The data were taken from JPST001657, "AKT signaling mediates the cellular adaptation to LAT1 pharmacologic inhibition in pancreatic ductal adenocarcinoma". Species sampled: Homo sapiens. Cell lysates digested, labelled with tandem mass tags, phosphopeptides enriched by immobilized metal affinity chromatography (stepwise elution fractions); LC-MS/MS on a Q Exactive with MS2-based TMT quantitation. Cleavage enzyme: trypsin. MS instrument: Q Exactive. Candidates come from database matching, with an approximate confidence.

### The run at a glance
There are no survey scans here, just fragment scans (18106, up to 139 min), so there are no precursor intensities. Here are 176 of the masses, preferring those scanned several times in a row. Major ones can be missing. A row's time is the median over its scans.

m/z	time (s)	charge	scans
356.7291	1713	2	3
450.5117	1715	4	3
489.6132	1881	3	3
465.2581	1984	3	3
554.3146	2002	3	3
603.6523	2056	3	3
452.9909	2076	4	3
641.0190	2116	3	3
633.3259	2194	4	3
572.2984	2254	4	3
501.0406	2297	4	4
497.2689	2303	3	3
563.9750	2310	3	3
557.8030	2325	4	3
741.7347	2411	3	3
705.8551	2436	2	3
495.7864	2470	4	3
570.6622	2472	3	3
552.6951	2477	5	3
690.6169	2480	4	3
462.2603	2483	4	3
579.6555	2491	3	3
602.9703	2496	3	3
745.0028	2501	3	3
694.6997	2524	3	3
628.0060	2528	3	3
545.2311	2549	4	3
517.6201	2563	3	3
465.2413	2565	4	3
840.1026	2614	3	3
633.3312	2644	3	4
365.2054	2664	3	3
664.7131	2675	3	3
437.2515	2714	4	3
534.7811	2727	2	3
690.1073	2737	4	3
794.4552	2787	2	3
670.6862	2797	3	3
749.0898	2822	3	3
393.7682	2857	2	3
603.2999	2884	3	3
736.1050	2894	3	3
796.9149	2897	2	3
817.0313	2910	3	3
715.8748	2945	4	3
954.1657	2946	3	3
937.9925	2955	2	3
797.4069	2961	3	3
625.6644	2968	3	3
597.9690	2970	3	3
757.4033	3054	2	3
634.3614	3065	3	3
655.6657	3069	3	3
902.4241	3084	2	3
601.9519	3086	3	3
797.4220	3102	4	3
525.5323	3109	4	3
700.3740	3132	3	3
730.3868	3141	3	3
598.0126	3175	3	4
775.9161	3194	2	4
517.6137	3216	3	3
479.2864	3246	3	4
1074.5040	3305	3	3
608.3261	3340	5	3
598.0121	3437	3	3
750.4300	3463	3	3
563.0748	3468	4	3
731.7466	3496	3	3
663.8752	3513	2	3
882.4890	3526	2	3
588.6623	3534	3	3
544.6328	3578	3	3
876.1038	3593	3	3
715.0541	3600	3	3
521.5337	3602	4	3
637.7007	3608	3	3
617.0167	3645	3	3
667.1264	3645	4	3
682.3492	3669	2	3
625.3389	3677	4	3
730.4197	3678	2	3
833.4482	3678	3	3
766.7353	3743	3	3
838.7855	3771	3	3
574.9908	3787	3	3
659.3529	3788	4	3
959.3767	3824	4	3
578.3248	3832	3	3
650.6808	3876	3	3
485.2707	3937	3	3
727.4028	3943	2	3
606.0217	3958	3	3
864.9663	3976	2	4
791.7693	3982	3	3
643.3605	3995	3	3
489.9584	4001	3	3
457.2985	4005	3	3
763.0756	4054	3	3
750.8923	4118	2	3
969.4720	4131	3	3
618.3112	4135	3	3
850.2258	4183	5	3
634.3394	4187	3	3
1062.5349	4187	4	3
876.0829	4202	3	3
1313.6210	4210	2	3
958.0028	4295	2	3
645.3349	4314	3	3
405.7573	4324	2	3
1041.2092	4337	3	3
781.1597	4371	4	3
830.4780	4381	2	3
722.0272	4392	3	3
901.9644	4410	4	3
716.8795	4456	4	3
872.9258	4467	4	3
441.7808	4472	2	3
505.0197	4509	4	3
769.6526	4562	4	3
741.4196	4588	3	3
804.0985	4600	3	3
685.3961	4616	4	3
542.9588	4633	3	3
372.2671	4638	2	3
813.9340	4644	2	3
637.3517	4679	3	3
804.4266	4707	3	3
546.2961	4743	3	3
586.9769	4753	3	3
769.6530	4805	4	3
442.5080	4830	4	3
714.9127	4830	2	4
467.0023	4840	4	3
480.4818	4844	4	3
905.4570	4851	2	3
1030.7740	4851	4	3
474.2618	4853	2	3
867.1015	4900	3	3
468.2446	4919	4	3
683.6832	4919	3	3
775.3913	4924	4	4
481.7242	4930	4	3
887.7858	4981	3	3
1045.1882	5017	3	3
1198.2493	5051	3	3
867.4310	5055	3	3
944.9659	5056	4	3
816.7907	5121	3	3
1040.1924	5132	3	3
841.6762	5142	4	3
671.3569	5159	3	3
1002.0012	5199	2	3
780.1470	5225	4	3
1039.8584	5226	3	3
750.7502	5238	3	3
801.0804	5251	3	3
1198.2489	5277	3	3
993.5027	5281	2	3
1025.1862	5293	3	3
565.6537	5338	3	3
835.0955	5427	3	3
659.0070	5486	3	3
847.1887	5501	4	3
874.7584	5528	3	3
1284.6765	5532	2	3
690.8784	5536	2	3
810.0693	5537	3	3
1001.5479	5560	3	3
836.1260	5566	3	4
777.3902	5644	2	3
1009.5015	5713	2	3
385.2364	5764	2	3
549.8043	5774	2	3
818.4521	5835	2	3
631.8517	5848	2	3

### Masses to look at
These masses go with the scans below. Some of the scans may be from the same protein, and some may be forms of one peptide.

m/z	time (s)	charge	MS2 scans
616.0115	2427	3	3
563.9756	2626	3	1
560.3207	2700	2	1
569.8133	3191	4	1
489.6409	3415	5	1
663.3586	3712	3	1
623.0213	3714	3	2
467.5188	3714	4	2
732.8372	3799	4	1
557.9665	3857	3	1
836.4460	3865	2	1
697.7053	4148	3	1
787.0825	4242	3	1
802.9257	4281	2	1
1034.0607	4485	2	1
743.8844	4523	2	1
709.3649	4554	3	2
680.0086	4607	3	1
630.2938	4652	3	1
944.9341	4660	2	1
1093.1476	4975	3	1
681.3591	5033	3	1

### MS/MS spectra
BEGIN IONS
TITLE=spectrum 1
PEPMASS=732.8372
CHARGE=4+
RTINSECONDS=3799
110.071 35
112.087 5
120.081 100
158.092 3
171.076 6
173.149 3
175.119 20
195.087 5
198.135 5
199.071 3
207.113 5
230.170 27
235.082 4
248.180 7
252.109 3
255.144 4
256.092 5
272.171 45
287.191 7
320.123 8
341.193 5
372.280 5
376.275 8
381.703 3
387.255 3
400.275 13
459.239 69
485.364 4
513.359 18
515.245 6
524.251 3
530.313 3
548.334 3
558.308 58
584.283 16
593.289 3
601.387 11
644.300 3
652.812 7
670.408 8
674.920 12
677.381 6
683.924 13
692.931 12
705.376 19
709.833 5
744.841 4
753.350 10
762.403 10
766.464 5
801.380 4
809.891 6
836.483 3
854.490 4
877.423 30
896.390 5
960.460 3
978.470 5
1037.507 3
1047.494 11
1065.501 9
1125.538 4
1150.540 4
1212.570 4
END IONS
Interpretation: (tmt)-GGDVFGDTSFLSNHGGSSGSTHRS(ph)PR - 0.95
From: Cdc42 effector protein 1 (CDC42EP1, Q00587)
Assigned peaks:
175.119	y1
272.171	y2
287.191	b1
459.239	b3
558.308	b4
705.376	b5
762.403	b6
877.423	b7
978.470	b8
1065.501	b9
1212.570	b10
158.092	y1-NH3
255.144	y2-NH3
341.193	y3-H3PO4
584.283	y12-H3PO4++
652.812	y13-H3PO4++
709.833	y14-H3PO4++
753.350	y15-H3PO4++
809.891	y16-H3PO4++
960.460	b8-H2O
1047.494	b9-H2O
530.313	a4
677.381	a5
1037.507	a9
195.087	internal HG
252.109	internal NH
320.123	internal FGD
110.071	H immonium
112.087	R-NH3 immonium
120.081	F immonium
230.170	cleaved tag

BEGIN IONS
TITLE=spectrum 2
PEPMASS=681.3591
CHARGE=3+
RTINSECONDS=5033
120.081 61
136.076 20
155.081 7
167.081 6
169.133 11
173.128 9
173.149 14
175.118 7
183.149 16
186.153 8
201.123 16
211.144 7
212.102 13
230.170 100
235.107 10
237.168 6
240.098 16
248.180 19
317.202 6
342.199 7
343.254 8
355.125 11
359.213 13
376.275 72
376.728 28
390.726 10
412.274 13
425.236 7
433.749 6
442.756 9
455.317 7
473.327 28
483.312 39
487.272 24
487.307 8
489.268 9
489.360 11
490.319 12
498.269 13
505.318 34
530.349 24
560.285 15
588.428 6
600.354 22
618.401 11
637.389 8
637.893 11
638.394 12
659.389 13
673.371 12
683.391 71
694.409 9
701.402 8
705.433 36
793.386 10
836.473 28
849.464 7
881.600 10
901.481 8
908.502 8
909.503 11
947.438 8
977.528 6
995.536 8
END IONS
Interpretation: (tmt)-EQLT(ph)PSQIMSLEK(tmt) - 0.95
From: Transcription factor A, mitochondrial (TFAM, Q00059)
Assigned peaks:
376.275	y1
505.318	y2
618.401	y3
705.433	y4
836.473	y5
359.213	b1
487.272	b2
600.354	b3
487.307	y2-H2O
683.391	b4-H3PO4
947.438	b6-H2O
995.536	b7-H3PO4
230.170	cleaved tag

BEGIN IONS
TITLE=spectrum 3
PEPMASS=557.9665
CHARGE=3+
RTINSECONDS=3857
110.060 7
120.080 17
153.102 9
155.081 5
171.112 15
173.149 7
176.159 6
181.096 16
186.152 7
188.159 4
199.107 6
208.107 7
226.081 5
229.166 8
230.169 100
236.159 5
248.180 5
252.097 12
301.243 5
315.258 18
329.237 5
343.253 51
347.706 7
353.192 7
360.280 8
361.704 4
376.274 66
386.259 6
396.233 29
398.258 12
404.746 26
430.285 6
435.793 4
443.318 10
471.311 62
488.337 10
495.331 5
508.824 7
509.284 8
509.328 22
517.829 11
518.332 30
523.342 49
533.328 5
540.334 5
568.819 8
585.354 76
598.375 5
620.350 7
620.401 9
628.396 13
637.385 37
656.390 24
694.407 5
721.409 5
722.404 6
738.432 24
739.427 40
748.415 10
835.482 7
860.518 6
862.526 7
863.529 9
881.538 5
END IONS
Interpretation: (tmt)-LQNAT(ph)PTNFK(tmt) - 0.99
From: Testis-expressed protein 10 (TEX10, Q9NXF1)
Assigned peaks:
376.274	y1
523.342	y2
637.385	y3
738.432	y4
835.482	y5
343.253	b1
471.311	b2
585.354	b3
656.390	b4
721.409	y4-NH3
739.427	b5-H3PO4
315.258	a1
443.318	a2
628.396	a4
171.112	internal PT-CO
181.096	internal PT-H2O
199.107	internal PT
120.080	F immonium
230.169	cleaved tag

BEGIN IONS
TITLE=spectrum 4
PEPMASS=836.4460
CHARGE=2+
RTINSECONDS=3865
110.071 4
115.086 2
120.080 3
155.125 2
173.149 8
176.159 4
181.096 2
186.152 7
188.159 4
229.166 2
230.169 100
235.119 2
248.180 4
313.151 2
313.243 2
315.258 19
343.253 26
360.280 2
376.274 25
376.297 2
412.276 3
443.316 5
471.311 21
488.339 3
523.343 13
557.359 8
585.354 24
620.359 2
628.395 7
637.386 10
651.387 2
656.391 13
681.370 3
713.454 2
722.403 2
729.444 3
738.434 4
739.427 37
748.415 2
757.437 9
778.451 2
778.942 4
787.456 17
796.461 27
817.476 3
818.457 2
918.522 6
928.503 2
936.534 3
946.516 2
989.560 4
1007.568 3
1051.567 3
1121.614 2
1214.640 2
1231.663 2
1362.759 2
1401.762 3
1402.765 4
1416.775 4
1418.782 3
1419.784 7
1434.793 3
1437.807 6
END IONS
The same neutral mass as scan 3, in a different charge state and at about the same time. Recurring here: scan 3's b1, b2, b3, b4, y1, y2, y3 and y4.
Interpretation: (tmt)-LQNAT(ph)PTNFK(tmt) - 0.90; else (tmt)-LQNATPT(ph)NFK(tmt) - 0.10
Too few site-determining ions to place the modification firmly.
From: Testis-expressed protein 10 (TEX10, Q9NXF1)
Assigned peaks (best match):
376.274	y1
523.343	y2
637.386	y3
738.434	y4
343.253	b1
471.311	b2
585.354	b3
656.391	b4
620.359	y3-NH3
817.476	y5-H2O
818.457	y5-NH3
918.522	y6-H3PO4
989.560	y7-H3PO4
1231.663	y9-H3PO4
739.427	b5-H3PO4
1051.567	b8-H3PO4
315.258	a1
443.316	a2
557.359	a3
628.395	a4
787.456	precursor-H3PO4++
313.151	internal PTN
120.080	F immonium
230.169	cleaved tag

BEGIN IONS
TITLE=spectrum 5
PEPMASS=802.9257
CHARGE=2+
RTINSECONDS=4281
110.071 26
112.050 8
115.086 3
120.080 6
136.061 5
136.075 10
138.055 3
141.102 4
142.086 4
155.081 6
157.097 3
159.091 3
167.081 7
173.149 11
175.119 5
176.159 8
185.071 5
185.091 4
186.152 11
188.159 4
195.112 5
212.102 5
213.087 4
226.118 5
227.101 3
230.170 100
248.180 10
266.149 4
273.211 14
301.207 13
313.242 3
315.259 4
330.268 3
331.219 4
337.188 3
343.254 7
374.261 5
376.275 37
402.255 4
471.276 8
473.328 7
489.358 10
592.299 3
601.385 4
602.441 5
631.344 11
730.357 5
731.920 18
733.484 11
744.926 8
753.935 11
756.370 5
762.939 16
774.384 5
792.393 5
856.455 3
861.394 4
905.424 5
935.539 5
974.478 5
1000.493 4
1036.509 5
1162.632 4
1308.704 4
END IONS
Interpretation: (tmt)-ATS(ph)TSDMLLK(tmt) - 0.75; else (tmt)-ATST(ph)SDMLLK(tmt) - 0.20
Too few site-determining ions to place the modification firmly.
From: Pre-mRNA-splicing factor RBM22 (RBM22, Q9NW64)
Assigned peaks (best match):
376.275	y1
489.358	y2
602.441	y3
733.484	y4
935.539	y6
301.207	b1
402.255	b2
471.276	b3-H3PO4
774.384	b6-H3PO4
905.424	b7-H3PO4
273.211	a1
374.261	a2
753.935	precursor-H3PO4++
230.170	cleaved tag

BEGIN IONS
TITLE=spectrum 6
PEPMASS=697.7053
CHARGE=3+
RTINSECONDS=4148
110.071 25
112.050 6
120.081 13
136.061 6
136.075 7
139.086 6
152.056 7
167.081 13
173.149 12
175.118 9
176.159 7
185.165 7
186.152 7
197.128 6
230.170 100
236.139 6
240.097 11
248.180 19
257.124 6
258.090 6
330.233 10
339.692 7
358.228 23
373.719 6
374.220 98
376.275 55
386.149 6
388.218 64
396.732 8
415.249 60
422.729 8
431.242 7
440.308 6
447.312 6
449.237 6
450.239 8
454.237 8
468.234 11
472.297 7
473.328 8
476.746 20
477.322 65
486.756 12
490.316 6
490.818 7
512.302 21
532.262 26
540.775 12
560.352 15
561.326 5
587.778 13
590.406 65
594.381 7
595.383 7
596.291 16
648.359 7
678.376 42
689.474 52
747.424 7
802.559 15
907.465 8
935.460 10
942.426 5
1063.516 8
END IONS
Interpretation: (tmt)-QGPPS(ph)PC(cam)QQLVLTK(tmt) - 0.99
From: Rho GTPase-activating protein 39 (ARHGAP39, Q9C0H5)
Assigned peaks:
376.275	y1
477.322	y2
590.406	y3
689.474	y4
802.559	y5
358.228	b1
415.249	b2
512.302	b3
678.376	b5-H3PO4
935.460	b7-H3PO4
1063.516	b8-H3PO4
330.233	a1
386.149	internal PC(cam)Q
230.170	cleaved tag

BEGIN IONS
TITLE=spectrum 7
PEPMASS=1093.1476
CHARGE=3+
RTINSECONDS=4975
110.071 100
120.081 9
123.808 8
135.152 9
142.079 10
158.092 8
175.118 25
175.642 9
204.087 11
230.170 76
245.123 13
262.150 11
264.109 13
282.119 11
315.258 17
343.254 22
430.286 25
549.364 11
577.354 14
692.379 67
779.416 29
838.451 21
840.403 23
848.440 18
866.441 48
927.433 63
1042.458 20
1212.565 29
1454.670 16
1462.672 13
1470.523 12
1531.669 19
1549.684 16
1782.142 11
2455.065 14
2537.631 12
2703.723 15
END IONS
Interpretation: (tmt)-LSFDSSPTS(ph)STDGHSSYGLDSGFC(cam)TISR - 0.25; else (tmt)-LSFDSSPTSS(ph)TDGHSSYGLDSGFC(cam)TISR - 0.25; else (tmt)-LSFDSSPTSST(ph)DGHSSYGLDSGFC(cam)TISR - 0.15; else (tmt)-LSFDSSPTSSTDGHS(ph)SYGLDSGFC(cam)TISR - 0.15
Too few site-determining ions to place the modification firmly.
From: Cdc42 effector protein 1 (CDC42EP1, Q00587), if the peptide is right
Assigned peaks (best match):
175.118	y1
262.150	y2
840.403	y7
927.433	y8
1042.458	y9
1212.565	y11
1462.672	y13
1549.684	y14
343.254	b1
430.286	b2
577.354	b3
692.379	b4
779.416	b5
866.441	b6
158.092	y1-NH3
245.123	y2-NH3
1531.669	y14-H2O
848.440	b6-H2O
315.258	a1
549.364	a3
838.451	a6
264.109	internal GHS-H2O
282.119	internal GHS
110.071	H immonium
120.081	F immonium
230.170	cleaved tag

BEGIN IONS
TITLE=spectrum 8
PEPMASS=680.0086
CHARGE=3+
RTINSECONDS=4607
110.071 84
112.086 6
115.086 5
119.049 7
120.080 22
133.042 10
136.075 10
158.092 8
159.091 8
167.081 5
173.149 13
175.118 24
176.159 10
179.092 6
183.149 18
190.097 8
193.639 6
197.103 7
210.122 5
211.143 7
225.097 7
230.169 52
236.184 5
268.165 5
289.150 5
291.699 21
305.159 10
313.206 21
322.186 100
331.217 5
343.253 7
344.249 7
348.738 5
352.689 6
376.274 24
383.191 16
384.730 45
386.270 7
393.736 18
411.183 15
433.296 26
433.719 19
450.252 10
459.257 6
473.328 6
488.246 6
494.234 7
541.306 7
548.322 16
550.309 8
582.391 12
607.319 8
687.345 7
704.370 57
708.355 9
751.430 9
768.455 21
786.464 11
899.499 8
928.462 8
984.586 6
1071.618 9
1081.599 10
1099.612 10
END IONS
Interpretation: (tmt)-RLT(ph)ADMISHPLGDFR - 0.99
From: Cdc42 effector protein 1 (CDC42EP1, Q00587)
Assigned peaks:
175.118	y1
322.186	y2
494.234	y4
607.319	y5
704.370	y6
352.689	y6++
928.462	y8
386.270	b1
193.639	b1++
433.719	b5++
158.092	y1-NH3
305.159	y2-NH3
687.345	y6-NH3
582.391	b3-H3PO4
291.699	b3-H3PO4++
768.455	b5-H3PO4
384.730	b5-H3PO4++
899.499	b6-H3PO4
450.252	b6-H3PO4++
1099.612	b8-H3PO4
550.309	b8-H3PO4++
183.149	internal PL-CO
197.103	internal SH-CO
211.143	internal PL
225.097	internal SH
268.165	internal PLG
383.191	internal PLGD
110.071	H immonium
112.086	R-NH3 immonium
120.080	F immonium
230.169	cleaved tag

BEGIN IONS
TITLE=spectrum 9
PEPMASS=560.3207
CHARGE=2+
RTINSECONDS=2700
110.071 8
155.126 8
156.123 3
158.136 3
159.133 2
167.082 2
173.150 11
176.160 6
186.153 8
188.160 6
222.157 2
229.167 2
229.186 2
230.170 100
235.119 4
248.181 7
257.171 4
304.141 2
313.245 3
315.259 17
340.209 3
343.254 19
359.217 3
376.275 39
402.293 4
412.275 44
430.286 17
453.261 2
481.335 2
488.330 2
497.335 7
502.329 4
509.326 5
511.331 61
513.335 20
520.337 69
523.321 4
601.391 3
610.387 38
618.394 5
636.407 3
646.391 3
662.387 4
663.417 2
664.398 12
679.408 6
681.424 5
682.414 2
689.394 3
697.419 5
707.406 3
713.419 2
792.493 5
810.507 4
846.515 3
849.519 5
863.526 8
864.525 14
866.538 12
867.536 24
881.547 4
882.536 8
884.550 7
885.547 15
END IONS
Interpretation: unknown

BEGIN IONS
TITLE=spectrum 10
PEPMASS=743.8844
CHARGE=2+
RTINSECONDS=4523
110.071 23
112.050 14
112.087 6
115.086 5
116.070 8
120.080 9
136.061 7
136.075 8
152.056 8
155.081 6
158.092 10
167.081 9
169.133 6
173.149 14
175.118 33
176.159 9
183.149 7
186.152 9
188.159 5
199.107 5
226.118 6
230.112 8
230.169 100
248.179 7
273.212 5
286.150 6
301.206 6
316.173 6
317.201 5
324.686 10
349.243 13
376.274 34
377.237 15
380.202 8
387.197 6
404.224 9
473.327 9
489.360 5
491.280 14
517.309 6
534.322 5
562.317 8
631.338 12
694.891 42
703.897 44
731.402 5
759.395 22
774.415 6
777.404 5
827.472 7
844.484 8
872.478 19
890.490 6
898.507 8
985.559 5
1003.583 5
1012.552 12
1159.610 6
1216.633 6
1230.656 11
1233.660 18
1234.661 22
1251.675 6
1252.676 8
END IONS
Interpretation: (tmt)-FNAS(ph)QLITQR - 0.99
From: Prohibitin-2 (PHB2, Q99623)
Assigned peaks:
175.118	y1
404.224	y3
517.309	y4
377.237	b1
491.280	b2
562.317	b3
158.092	y1-NH3
286.150	y2-NH3
387.197	y3-NH3
827.472	y7-H3PO4
898.507	y8-H3PO4
1012.552	y9-H3PO4
631.338	b4-H3PO4
759.395	b5-H3PO4
872.478	b6-H3PO4
985.559	b7-H3PO4
349.243	a1
534.322	a3
694.891	precursor-H3PO4++
112.087	R-NH3 immonium
120.080	F immonium
230.169	cleaved tag

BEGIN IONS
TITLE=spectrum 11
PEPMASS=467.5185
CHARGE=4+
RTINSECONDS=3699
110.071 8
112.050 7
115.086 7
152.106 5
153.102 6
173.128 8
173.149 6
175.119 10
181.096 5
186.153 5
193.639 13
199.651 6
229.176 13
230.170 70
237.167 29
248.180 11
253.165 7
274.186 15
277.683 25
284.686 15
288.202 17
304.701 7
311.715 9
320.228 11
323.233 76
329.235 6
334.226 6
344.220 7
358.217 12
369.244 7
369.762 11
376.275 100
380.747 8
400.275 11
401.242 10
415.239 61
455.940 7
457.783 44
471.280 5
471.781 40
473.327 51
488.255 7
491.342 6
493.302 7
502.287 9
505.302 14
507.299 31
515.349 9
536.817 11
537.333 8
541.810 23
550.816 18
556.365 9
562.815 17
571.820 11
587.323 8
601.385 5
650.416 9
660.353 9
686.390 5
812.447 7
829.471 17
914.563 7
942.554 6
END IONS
Interpretation: (tmt)-RVTENLASLT(ph)PK(tmt) - 0.85; else (tmt)-RVTENLAS(ph)LTPK(tmt) - 0.10
Too few site-determining ions to place the modification firmly.
From: Splicing factor ESS-2 homolog (ESS2, Q96DF8)
Assigned peaks (best match):
376.275	y1
473.327	y2
237.167	y2++
193.639	b1++
358.217	b4++
829.471	b5
415.239	b5++
942.554	b6
471.781	b6++
507.299	b7++
550.816	b8++
556.365	y3-H3PO4
812.447	b5-NH3
541.810	b8-H2O++
914.563	a6
230.170	cleaved tag

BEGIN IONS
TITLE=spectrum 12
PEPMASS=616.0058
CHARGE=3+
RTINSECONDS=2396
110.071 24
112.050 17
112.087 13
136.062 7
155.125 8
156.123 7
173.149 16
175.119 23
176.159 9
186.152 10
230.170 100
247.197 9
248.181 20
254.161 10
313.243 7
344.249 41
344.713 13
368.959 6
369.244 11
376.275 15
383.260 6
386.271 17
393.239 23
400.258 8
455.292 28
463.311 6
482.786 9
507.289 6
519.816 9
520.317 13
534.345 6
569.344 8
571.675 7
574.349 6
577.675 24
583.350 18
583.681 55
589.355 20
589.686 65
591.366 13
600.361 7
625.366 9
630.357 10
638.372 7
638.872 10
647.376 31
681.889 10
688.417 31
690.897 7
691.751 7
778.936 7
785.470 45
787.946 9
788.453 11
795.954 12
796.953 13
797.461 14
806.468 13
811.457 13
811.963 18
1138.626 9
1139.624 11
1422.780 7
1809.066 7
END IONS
Interpretation: (tmt)-RS(ph)PGTPRPPGASK(tmt) - 0.80; else (tmt)-RSPGT(ph)PRPPGASK(tmt) - 0.15
Too few site-determining ions to place the modification firmly.
From: Coiled-coil domain-containing protein 9 (CCDC9, Q9Y3X0)
Assigned peaks (best match):
376.275	y1
463.311	y2
534.345	y3
591.366	y4
688.417	y5
344.713	y5++
785.470	y6
393.239	y6++
519.816	y8++
647.376	y11++
386.271	b1
638.372	y11-H2O++
681.889	y12-H3PO4++
455.292	b2-H3PO4
583.350	precursor-H3PO4+++
112.087	R-NH3 immonium
230.170	cleaved tag
638.872	y11-H2O++ 13C

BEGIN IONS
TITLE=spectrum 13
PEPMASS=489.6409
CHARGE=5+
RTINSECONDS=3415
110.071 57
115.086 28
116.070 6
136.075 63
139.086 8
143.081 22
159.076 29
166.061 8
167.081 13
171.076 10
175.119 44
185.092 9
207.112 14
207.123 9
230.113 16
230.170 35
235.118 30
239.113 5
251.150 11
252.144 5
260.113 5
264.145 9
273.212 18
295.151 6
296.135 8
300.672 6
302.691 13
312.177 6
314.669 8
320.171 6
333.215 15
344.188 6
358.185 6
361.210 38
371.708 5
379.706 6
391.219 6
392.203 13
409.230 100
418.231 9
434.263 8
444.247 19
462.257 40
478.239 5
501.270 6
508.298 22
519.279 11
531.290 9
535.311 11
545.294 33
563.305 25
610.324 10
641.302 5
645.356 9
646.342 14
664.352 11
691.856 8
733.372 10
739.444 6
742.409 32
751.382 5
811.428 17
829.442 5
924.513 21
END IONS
Interpretation: (tmt)-MTTTSAAAYGTHLS(ph)PHVPHR - 0.99
From: Integrin beta-4 (ITGB4, P16144)
Assigned peaks:
175.119	y1
312.177	y2
409.230	y3
508.298	y4
645.356	y5
742.409	y6
371.708	y6++
361.210	b1
462.257	b2
563.305	b3
664.352	b4
751.382	b5
295.151	y2-NH3
391.219	y3-H2O
392.203	y3-NH3
314.669	y5-NH3++
811.428	y7-H3PO4
924.513	y8-H3PO4
531.290	y9-H3PO4++
610.324	y11-H3PO4++
691.856	y12-H3PO4++
444.247	b2-H2O
545.294	b3-H2O
646.342	b4-H2O
733.372	b5-H2O
333.215	a1
434.263	a2
535.311	a3
115.086	internal AA-CO
143.081	internal AA
159.076	internal SA
207.123	internal PH-CO
230.113	internal SAA
235.118	internal PH
239.113	internal TH
251.150	internal HL
296.135	internal GTH
110.071	H immonium
136.075	Y immonium
230.170	cleaved tag

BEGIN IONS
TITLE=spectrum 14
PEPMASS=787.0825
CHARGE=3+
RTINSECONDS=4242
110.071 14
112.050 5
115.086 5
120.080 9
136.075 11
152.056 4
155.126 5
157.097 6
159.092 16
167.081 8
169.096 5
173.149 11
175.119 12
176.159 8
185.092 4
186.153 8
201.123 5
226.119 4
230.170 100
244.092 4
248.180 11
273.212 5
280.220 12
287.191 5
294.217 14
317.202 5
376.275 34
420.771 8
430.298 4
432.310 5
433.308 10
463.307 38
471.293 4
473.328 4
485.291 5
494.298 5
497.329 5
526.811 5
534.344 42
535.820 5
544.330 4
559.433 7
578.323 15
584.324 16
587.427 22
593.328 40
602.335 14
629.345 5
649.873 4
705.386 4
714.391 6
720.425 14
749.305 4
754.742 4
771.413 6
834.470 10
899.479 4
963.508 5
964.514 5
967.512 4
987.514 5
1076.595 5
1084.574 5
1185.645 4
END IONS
Interpretation: (tmt)-K(tmt)PSS(ph)ETDIENWASK(tmt) - 0.55; else (tmt)-K(tmt)PS(ph)SETDIENWASK(tmt) - 0.35
Too few site-determining ions to place the modification firmly.
From: Rho GTPase-activating protein 39 (ARHGAP39, Q9C0H5)
Assigned peaks (best match):
376.275	y1
463.307	y2
534.344	y3
720.425	y4
834.470	y5
963.508	y6
1076.595	y7
587.427	b1
294.217	b1++
420.771	b4-H3PO4++
485.291	b5-H3PO4++
535.820	b6-H3PO4++
1185.645	b7-H3PO4
593.328	b7-H3PO4++
649.873	b8-H3PO4++
714.391	b9-H3PO4++
771.413	b10-H3PO4++
559.433	a1
157.097	internal PS-CO
167.081	internal PS-H2O
185.092	internal PS
244.092	internal EN
159.092	W immonium
230.170	cleaved tag
964.514	y6 13C

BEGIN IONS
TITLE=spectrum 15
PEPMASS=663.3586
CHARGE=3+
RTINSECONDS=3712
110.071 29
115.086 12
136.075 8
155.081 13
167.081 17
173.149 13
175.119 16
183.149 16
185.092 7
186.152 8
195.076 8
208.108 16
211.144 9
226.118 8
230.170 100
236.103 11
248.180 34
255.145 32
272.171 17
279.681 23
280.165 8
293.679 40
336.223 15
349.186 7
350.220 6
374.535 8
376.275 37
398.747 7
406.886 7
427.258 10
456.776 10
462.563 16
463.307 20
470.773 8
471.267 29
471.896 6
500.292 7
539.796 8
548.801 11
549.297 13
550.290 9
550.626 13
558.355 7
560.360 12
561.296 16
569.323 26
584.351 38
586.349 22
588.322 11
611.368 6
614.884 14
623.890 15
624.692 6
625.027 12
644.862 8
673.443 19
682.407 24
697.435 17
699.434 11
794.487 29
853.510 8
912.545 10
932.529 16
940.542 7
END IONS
Interpretation: (tmt)-RAELPGSSS(ph)PLLAQPR - 0.80; else (tmt)-RAELPGSS(ph)SPLLAQPR - 0.20
Too few site-determining ions to place the modification firmly.
From: Rho GTPase-activating protein 39 (ARHGAP39, Q9C0H5)
Assigned peaks (best match):
175.119	y1
272.171	y2
471.267	y4
584.351	y5
697.435	y6
794.487	y7
586.349	b3
293.679	b3++
699.434	b4
350.220	b4++
398.747	b5++
853.510	b6
427.258	b6++
940.542	b7
470.773	b7++
255.145	y2-NH3
569.323	b3-NH3
682.407	b4-NH3
548.801	b9-H3PO4++
558.355	a3
912.545	a7
230.170	cleaved tag

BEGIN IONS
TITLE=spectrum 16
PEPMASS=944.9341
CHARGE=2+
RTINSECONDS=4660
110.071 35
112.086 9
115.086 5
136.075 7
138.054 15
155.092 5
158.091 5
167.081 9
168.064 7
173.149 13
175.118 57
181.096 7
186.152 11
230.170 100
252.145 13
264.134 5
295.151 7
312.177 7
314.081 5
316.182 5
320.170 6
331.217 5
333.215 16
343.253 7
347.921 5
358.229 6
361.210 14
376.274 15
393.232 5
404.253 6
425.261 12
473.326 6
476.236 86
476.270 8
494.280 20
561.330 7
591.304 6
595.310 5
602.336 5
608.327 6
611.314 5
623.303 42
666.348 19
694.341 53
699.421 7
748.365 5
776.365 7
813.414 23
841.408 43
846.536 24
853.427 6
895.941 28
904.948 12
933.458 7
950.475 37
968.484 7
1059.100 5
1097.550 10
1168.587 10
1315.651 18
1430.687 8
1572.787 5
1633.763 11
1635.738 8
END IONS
Interpretation: (tmt)-MDFAFPGSTNS(ph)LHR - 0.95
From: Integrin beta-4 (ITGB4, P16144)
Assigned peaks:
175.118	y1
312.177	y2
425.261	y3
361.210	b1
476.236	b2
623.303	b3
694.341	b4
841.408	b5
158.091	y1-NH3
295.151	y2-NH3
494.280	y4-H3PO4
608.327	y5-H3PO4
853.427	y8-H3PO4
950.475	y9-H3PO4
1097.550	y10-H3PO4
1168.587	y11-H3PO4
1315.651	y12-H3PO4
1430.687	y13-H3PO4
333.215	a1
595.310	a3
666.348	a4
813.414	a5
895.941	precursor-H3PO4++
110.071	H immonium
112.086	R-NH3 immonium
230.170	cleaved tag

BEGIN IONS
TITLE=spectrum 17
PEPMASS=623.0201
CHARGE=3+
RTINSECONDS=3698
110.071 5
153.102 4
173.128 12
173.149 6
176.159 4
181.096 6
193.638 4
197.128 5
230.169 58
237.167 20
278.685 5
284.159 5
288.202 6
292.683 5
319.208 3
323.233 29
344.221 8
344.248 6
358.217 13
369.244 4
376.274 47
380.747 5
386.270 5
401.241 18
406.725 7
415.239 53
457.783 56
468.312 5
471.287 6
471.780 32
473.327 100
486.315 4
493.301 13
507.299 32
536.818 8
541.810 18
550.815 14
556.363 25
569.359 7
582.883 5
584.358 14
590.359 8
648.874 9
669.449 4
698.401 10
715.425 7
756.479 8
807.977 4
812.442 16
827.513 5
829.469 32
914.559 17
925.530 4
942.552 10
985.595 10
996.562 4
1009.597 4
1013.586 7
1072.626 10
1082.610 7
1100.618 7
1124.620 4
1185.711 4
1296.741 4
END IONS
The same neutral mass as scan 11, in a different charge state and at about the same time. The peaks in common include scan 11's b5++, b6, b6++, b7++, b8++, y1, y2 and y2++.
Interpretation: (tmt)-RVTENLASLT(ph)PK(tmt) - 0.99
From: Splicing factor ESS-2 homolog (ESS2, Q96DF8)
Assigned peaks:
376.274	y1
473.327	y2
237.167	y2++
386.270	b1
193.638	b1++
715.425	b4
358.217	b4++
829.469	b5
415.239	b5++
942.552	b6
471.780	b6++
1013.586	b7
507.299	b7++
1100.618	b8
550.815	b8++
556.363	y3-H3PO4
278.685	y3-H3PO4++
669.449	y4-H3PO4
756.479	y5-H3PO4
827.513	y6-H3PO4
468.312	b2-NH3
569.359	b3-NH3
698.401	b4-NH3
812.442	b5-NH3
406.725	b5-NH3++
925.530	b6-NH3
996.562	b7-NH3
1082.610	b8-H2O
541.810	b8-H2O++
1296.741	b10-H3PO4
648.874	b10-H3PO4++
914.559	a6
985.595	a7
1072.626	a8
590.359	precursor-H3PO4+++
230.169	cleaved tag

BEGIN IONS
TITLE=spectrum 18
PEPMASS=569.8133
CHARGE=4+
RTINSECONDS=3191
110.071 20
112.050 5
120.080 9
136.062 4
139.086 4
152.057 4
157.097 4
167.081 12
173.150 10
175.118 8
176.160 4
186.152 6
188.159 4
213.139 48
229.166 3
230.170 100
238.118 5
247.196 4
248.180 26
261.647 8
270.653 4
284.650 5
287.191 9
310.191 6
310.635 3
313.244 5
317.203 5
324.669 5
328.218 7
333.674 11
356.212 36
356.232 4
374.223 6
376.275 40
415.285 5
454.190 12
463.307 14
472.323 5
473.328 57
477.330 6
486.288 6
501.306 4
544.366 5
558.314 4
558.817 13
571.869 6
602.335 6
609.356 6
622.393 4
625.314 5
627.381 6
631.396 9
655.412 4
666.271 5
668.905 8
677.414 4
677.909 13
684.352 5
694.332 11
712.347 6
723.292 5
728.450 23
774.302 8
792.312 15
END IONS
Interpretation: (tmt)-T(ph)T(ph)LSGPRSK(tmt)PASPK(tmt) at M+2 - 0.20; else (tmt)-T(ph)TLS(ph)GPRSK(tmt)PASPK(tmt) at M+2 - 0.15; else (tmt)-T(ph)TLSGPRS(ph)K(tmt)PASPK(tmt) at M+2 - 0.10; else (tmt)-TT(ph)LS(ph)GPRSK(tmt)PASPK(tmt) at M+2 - 0.05
Too few site-determining ions to place the modification firmly.
From: Microtubule-associated serine/threonine-protein kinase 1 (MAST1, Q9Y2H9), if the peptide is right
Assigned peaks (best match):
376.275	y1
473.328	y2
631.396	y4
728.450	y5
792.312	b4
356.212	y5-NH3++
694.332	b4-H3PO4
774.302	b4-H2O
230.170	cleaved tag

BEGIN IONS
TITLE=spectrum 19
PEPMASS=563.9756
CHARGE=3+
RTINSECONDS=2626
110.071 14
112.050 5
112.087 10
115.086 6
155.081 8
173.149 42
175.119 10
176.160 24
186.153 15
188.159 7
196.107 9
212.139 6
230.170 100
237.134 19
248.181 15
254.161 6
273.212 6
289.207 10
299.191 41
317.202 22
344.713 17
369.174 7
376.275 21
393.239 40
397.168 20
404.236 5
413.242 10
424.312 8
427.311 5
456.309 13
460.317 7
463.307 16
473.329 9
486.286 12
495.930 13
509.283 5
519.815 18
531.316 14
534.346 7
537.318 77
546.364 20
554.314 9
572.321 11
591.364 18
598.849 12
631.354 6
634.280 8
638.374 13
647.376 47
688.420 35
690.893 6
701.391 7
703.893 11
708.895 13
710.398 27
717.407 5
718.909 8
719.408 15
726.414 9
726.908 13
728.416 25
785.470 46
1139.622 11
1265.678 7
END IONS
Interpretation: (tmt)-S(ph)PGTPRPPGASK(tmt) - 0.98
From: Coiled-coil domain-containing protein 9 (CCDC9, Q9Y3X0)
Assigned peaks:
376.275	y1
463.307	y2
534.346	y3
591.364	y4
688.420	y5
344.713	y5++
785.470	y6
393.239	y6++
519.815	y8++
598.849	y10++
647.376	y11++
397.168	b1
638.374	y11-H2O++
554.314	b4-H3PO4
634.280	b4-H2O
404.236	b6-H3PO4++
369.174	a1
531.316	precursor-H3PO4+++
509.283	internal PGTPR
112.087	R-NH3 immonium
230.170	cleaved tag

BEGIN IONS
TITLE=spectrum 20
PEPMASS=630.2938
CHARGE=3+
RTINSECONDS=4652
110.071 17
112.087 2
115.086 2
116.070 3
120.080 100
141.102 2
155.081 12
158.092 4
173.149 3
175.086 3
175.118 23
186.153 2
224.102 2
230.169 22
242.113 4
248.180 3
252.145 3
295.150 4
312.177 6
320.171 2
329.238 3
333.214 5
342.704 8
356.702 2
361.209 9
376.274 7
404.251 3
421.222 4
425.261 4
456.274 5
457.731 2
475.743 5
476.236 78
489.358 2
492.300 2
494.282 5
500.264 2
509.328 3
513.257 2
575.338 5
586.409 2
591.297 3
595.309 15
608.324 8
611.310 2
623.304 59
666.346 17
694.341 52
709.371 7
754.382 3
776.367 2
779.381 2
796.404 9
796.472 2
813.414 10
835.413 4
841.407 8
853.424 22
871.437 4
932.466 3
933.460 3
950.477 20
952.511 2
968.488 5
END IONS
Same neutral mass as scan 16, in a different charge state and at about the same time. Shared peaks include scan 16's b1, b2, b3, b4, b5, y1, y2 and y3.
Interpretation: (tmt)-MDFAFPGSTNS(ph)LHR - 0.98
From: Integrin beta-4 (ITGB4, P16144)
Assigned peaks:
175.118	y1
312.177	y2
425.261	y3
361.209	b1
476.236	b2
623.304	b3
694.341	b4
841.407	b5
158.092	y1-NH3
295.150	y2-NH3
494.282	y4-H3PO4
608.324	y5-H3PO4
709.371	y6-H3PO4
796.404	y7-H3PO4
853.424	y8-H3PO4
950.477	y9-H3PO4
475.743	y9-H3PO4++
333.214	a1
595.309	a3
666.346	a4
813.414	a5
155.081	internal PG
224.102	internal PGS-H2O
242.113	internal PGS
110.071	H immonium
112.087	R-NH3 immonium
120.080	F immonium
230.169	cleaved tag

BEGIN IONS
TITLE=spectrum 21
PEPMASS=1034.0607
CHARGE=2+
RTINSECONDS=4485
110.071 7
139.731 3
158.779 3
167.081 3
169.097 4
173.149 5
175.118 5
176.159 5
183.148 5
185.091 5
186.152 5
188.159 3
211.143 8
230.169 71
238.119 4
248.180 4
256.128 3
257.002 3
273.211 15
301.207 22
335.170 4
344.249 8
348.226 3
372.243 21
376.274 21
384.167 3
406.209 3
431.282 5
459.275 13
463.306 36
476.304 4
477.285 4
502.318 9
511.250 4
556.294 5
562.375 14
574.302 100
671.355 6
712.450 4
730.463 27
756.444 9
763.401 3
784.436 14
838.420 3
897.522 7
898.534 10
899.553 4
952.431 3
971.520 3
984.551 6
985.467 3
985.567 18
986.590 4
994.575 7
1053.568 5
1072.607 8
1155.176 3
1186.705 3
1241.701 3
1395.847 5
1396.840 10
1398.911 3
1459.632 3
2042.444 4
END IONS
Interpretation: (tmt)-AASDPLLSSVS(ph)PAVSK(tmt) - 0.75; else (tmt)-AASDPLLSS(ph)VSPAVSK(tmt) - 0.25
Too few site-determining ions to place the modification firmly.
From: Transcription factor E3 (TFE3, P19532)
Assigned peaks (best match):
376.274	y1
463.306	y2
562.375	y3
730.463	y5
301.207	b1
372.243	b2
459.275	b3
574.302	b4
671.355	b5
784.436	b6
897.522	b7
984.551	b8
712.450	y5-H2O
1072.607	y9-H3PO4
1395.847	y12-H3PO4
556.294	b4-H2O
1053.568	b9-H2O
273.211	a1
344.249	a2
431.282	a3
756.444	a6
169.097	internal PA
183.148	internal PL-CO
211.143	internal PL
230.169	cleaved tag

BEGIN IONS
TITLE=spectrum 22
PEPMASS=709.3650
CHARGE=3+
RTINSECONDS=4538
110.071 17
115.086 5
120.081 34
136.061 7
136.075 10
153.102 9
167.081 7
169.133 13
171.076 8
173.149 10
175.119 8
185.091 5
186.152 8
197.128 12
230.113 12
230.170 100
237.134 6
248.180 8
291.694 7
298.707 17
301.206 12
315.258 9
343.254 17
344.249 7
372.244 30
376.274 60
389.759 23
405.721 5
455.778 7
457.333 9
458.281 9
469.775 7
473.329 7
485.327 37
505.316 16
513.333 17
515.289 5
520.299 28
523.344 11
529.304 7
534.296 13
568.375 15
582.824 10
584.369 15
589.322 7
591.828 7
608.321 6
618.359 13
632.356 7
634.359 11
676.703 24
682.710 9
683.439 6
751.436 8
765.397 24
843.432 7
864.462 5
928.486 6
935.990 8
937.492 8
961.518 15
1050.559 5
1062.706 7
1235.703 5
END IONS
Interpretation: (tmt)-LPRLS(ph)C(cam)EPVMEEK(tmt) - 0.99
From: Cdc42 effector protein 3 (CDC42EP3, Q9UKI2)
Assigned peaks:
376.274	y1
505.316	y2
634.359	y3
765.397	y4
864.462	y5
961.518	y6
343.254	b1
298.707	b3++
843.432	y12-H3PO4++
389.759	b5-H3PO4++
469.775	b6-H3PO4++
534.296	b7-H3PO4++
582.824	b8-H3PO4++
632.356	b9-H3PO4++
315.258	a1
676.703	precursor-H3PO4+++
230.170	cleaved tag

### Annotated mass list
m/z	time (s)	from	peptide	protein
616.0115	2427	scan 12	(tmt)-RS(ph)PGTPRPPGASK(tmt) (site uncertain)	CCDC9
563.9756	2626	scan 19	(tmt)-S(ph)PGTPRPPGASK(tmt)	CCDC9
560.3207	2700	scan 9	unknown	-
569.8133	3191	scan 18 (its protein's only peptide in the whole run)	(tmt)-T(ph)T(ph)LSGPRSK(tmt)PASPK(tmt) at M+2 (only a guess)	MAST1, if the peptide is right (rests on one peptide)
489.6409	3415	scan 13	(tmt)-MTTTSAAAYGTHLS(ph)PHVPHR	ITGB4
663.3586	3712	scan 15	(tmt)-RAELPGSSS(ph)PLLAQPR (site uncertain)	ARHGAP39
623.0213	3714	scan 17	(tmt)-RVTENLASLT(ph)PK(tmt)	ESS2
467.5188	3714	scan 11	(tmt)-RVTENLASLT(ph)PK(tmt) (site uncertain)	ESS2
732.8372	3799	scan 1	(tmt)-GGDVFGDTSFLSNHGGSSGSTHRS(ph)PR	CDC42EP1
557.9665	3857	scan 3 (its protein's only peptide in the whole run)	(tmt)-LQNAT(ph)PTNFK(tmt)	TEX10 (rests on one peptide)
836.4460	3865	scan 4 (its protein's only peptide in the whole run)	(tmt)-LQNAT(ph)PTNFK(tmt) (site uncertain)	TEX10 (rests on one peptide)
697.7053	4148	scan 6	(tmt)-QGPPS(ph)PC(cam)QQLVLTK(tmt)	ARHGAP39
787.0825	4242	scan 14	(tmt)-K(tmt)PSS(ph)ETDIENWASK(tmt) (site uncertain)	ARHGAP39
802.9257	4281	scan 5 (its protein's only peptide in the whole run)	(tmt)-ATS(ph)TSDMLLK(tmt) (site uncertain)	RBM22 (rests on one peptide)
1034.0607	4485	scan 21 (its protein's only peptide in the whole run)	(tmt)-AASDPLLSSVS(ph)PAVSK(tmt) (site uncertain)	TFE3 (rests on one peptide)
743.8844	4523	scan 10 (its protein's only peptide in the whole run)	(tmt)-FNAS(ph)QLITQR	PHB2 (rests on one peptide)
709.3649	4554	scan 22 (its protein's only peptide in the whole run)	(tmt)-LPRLS(ph)C(cam)EPVMEEK(tmt)	CDC42EP3 (rests on one peptide)
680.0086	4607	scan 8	(tmt)-RLT(ph)ADMISHPLGDFR	CDC42EP1
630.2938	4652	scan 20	(tmt)-MDFAFPGSTNS(ph)LHR	ITGB4
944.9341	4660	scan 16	(tmt)-MDFAFPGSTNS(ph)LHR	ITGB4
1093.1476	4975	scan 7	(tmt)-LSFDSSPTS(ph)STDGHSSYGLDSGFC(cam)TISR (only a guess)	CDC42EP1, if the peptide is right
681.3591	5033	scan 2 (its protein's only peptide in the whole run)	(tmt)-EQLT(ph)PSQIMSLEK(tmt)	TFAM (rests on one peptide)

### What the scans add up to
- Scans 1 and 8: 2 peptides of Cdc42 effector protein 1 (CDC42EP1, Q00587). These scans cover residues 32-46 and 54-79 of its 391 residues. Scan 7 may belong here too.
- Scans 6, 14 and 15: 3 peptides of Rho GTPase-activating protein 39 (ARHGAP39, Q9C0H5). These scans cover residues 278-293, 362-375 and 687-700 of its 1083 residues.
- Scans 12 and 19: 2 peptides of Coiled-coil domain-containing protein 9 (CCDC9, Q9Y3X0). These scans cover residues 79-91 of its 531 residues.
- Scans 13, 16 and 20: 2 peptides of Integrin beta-4 (ITGB4, P16144). These scans cover residues 1447-1480 of its 1822 residues.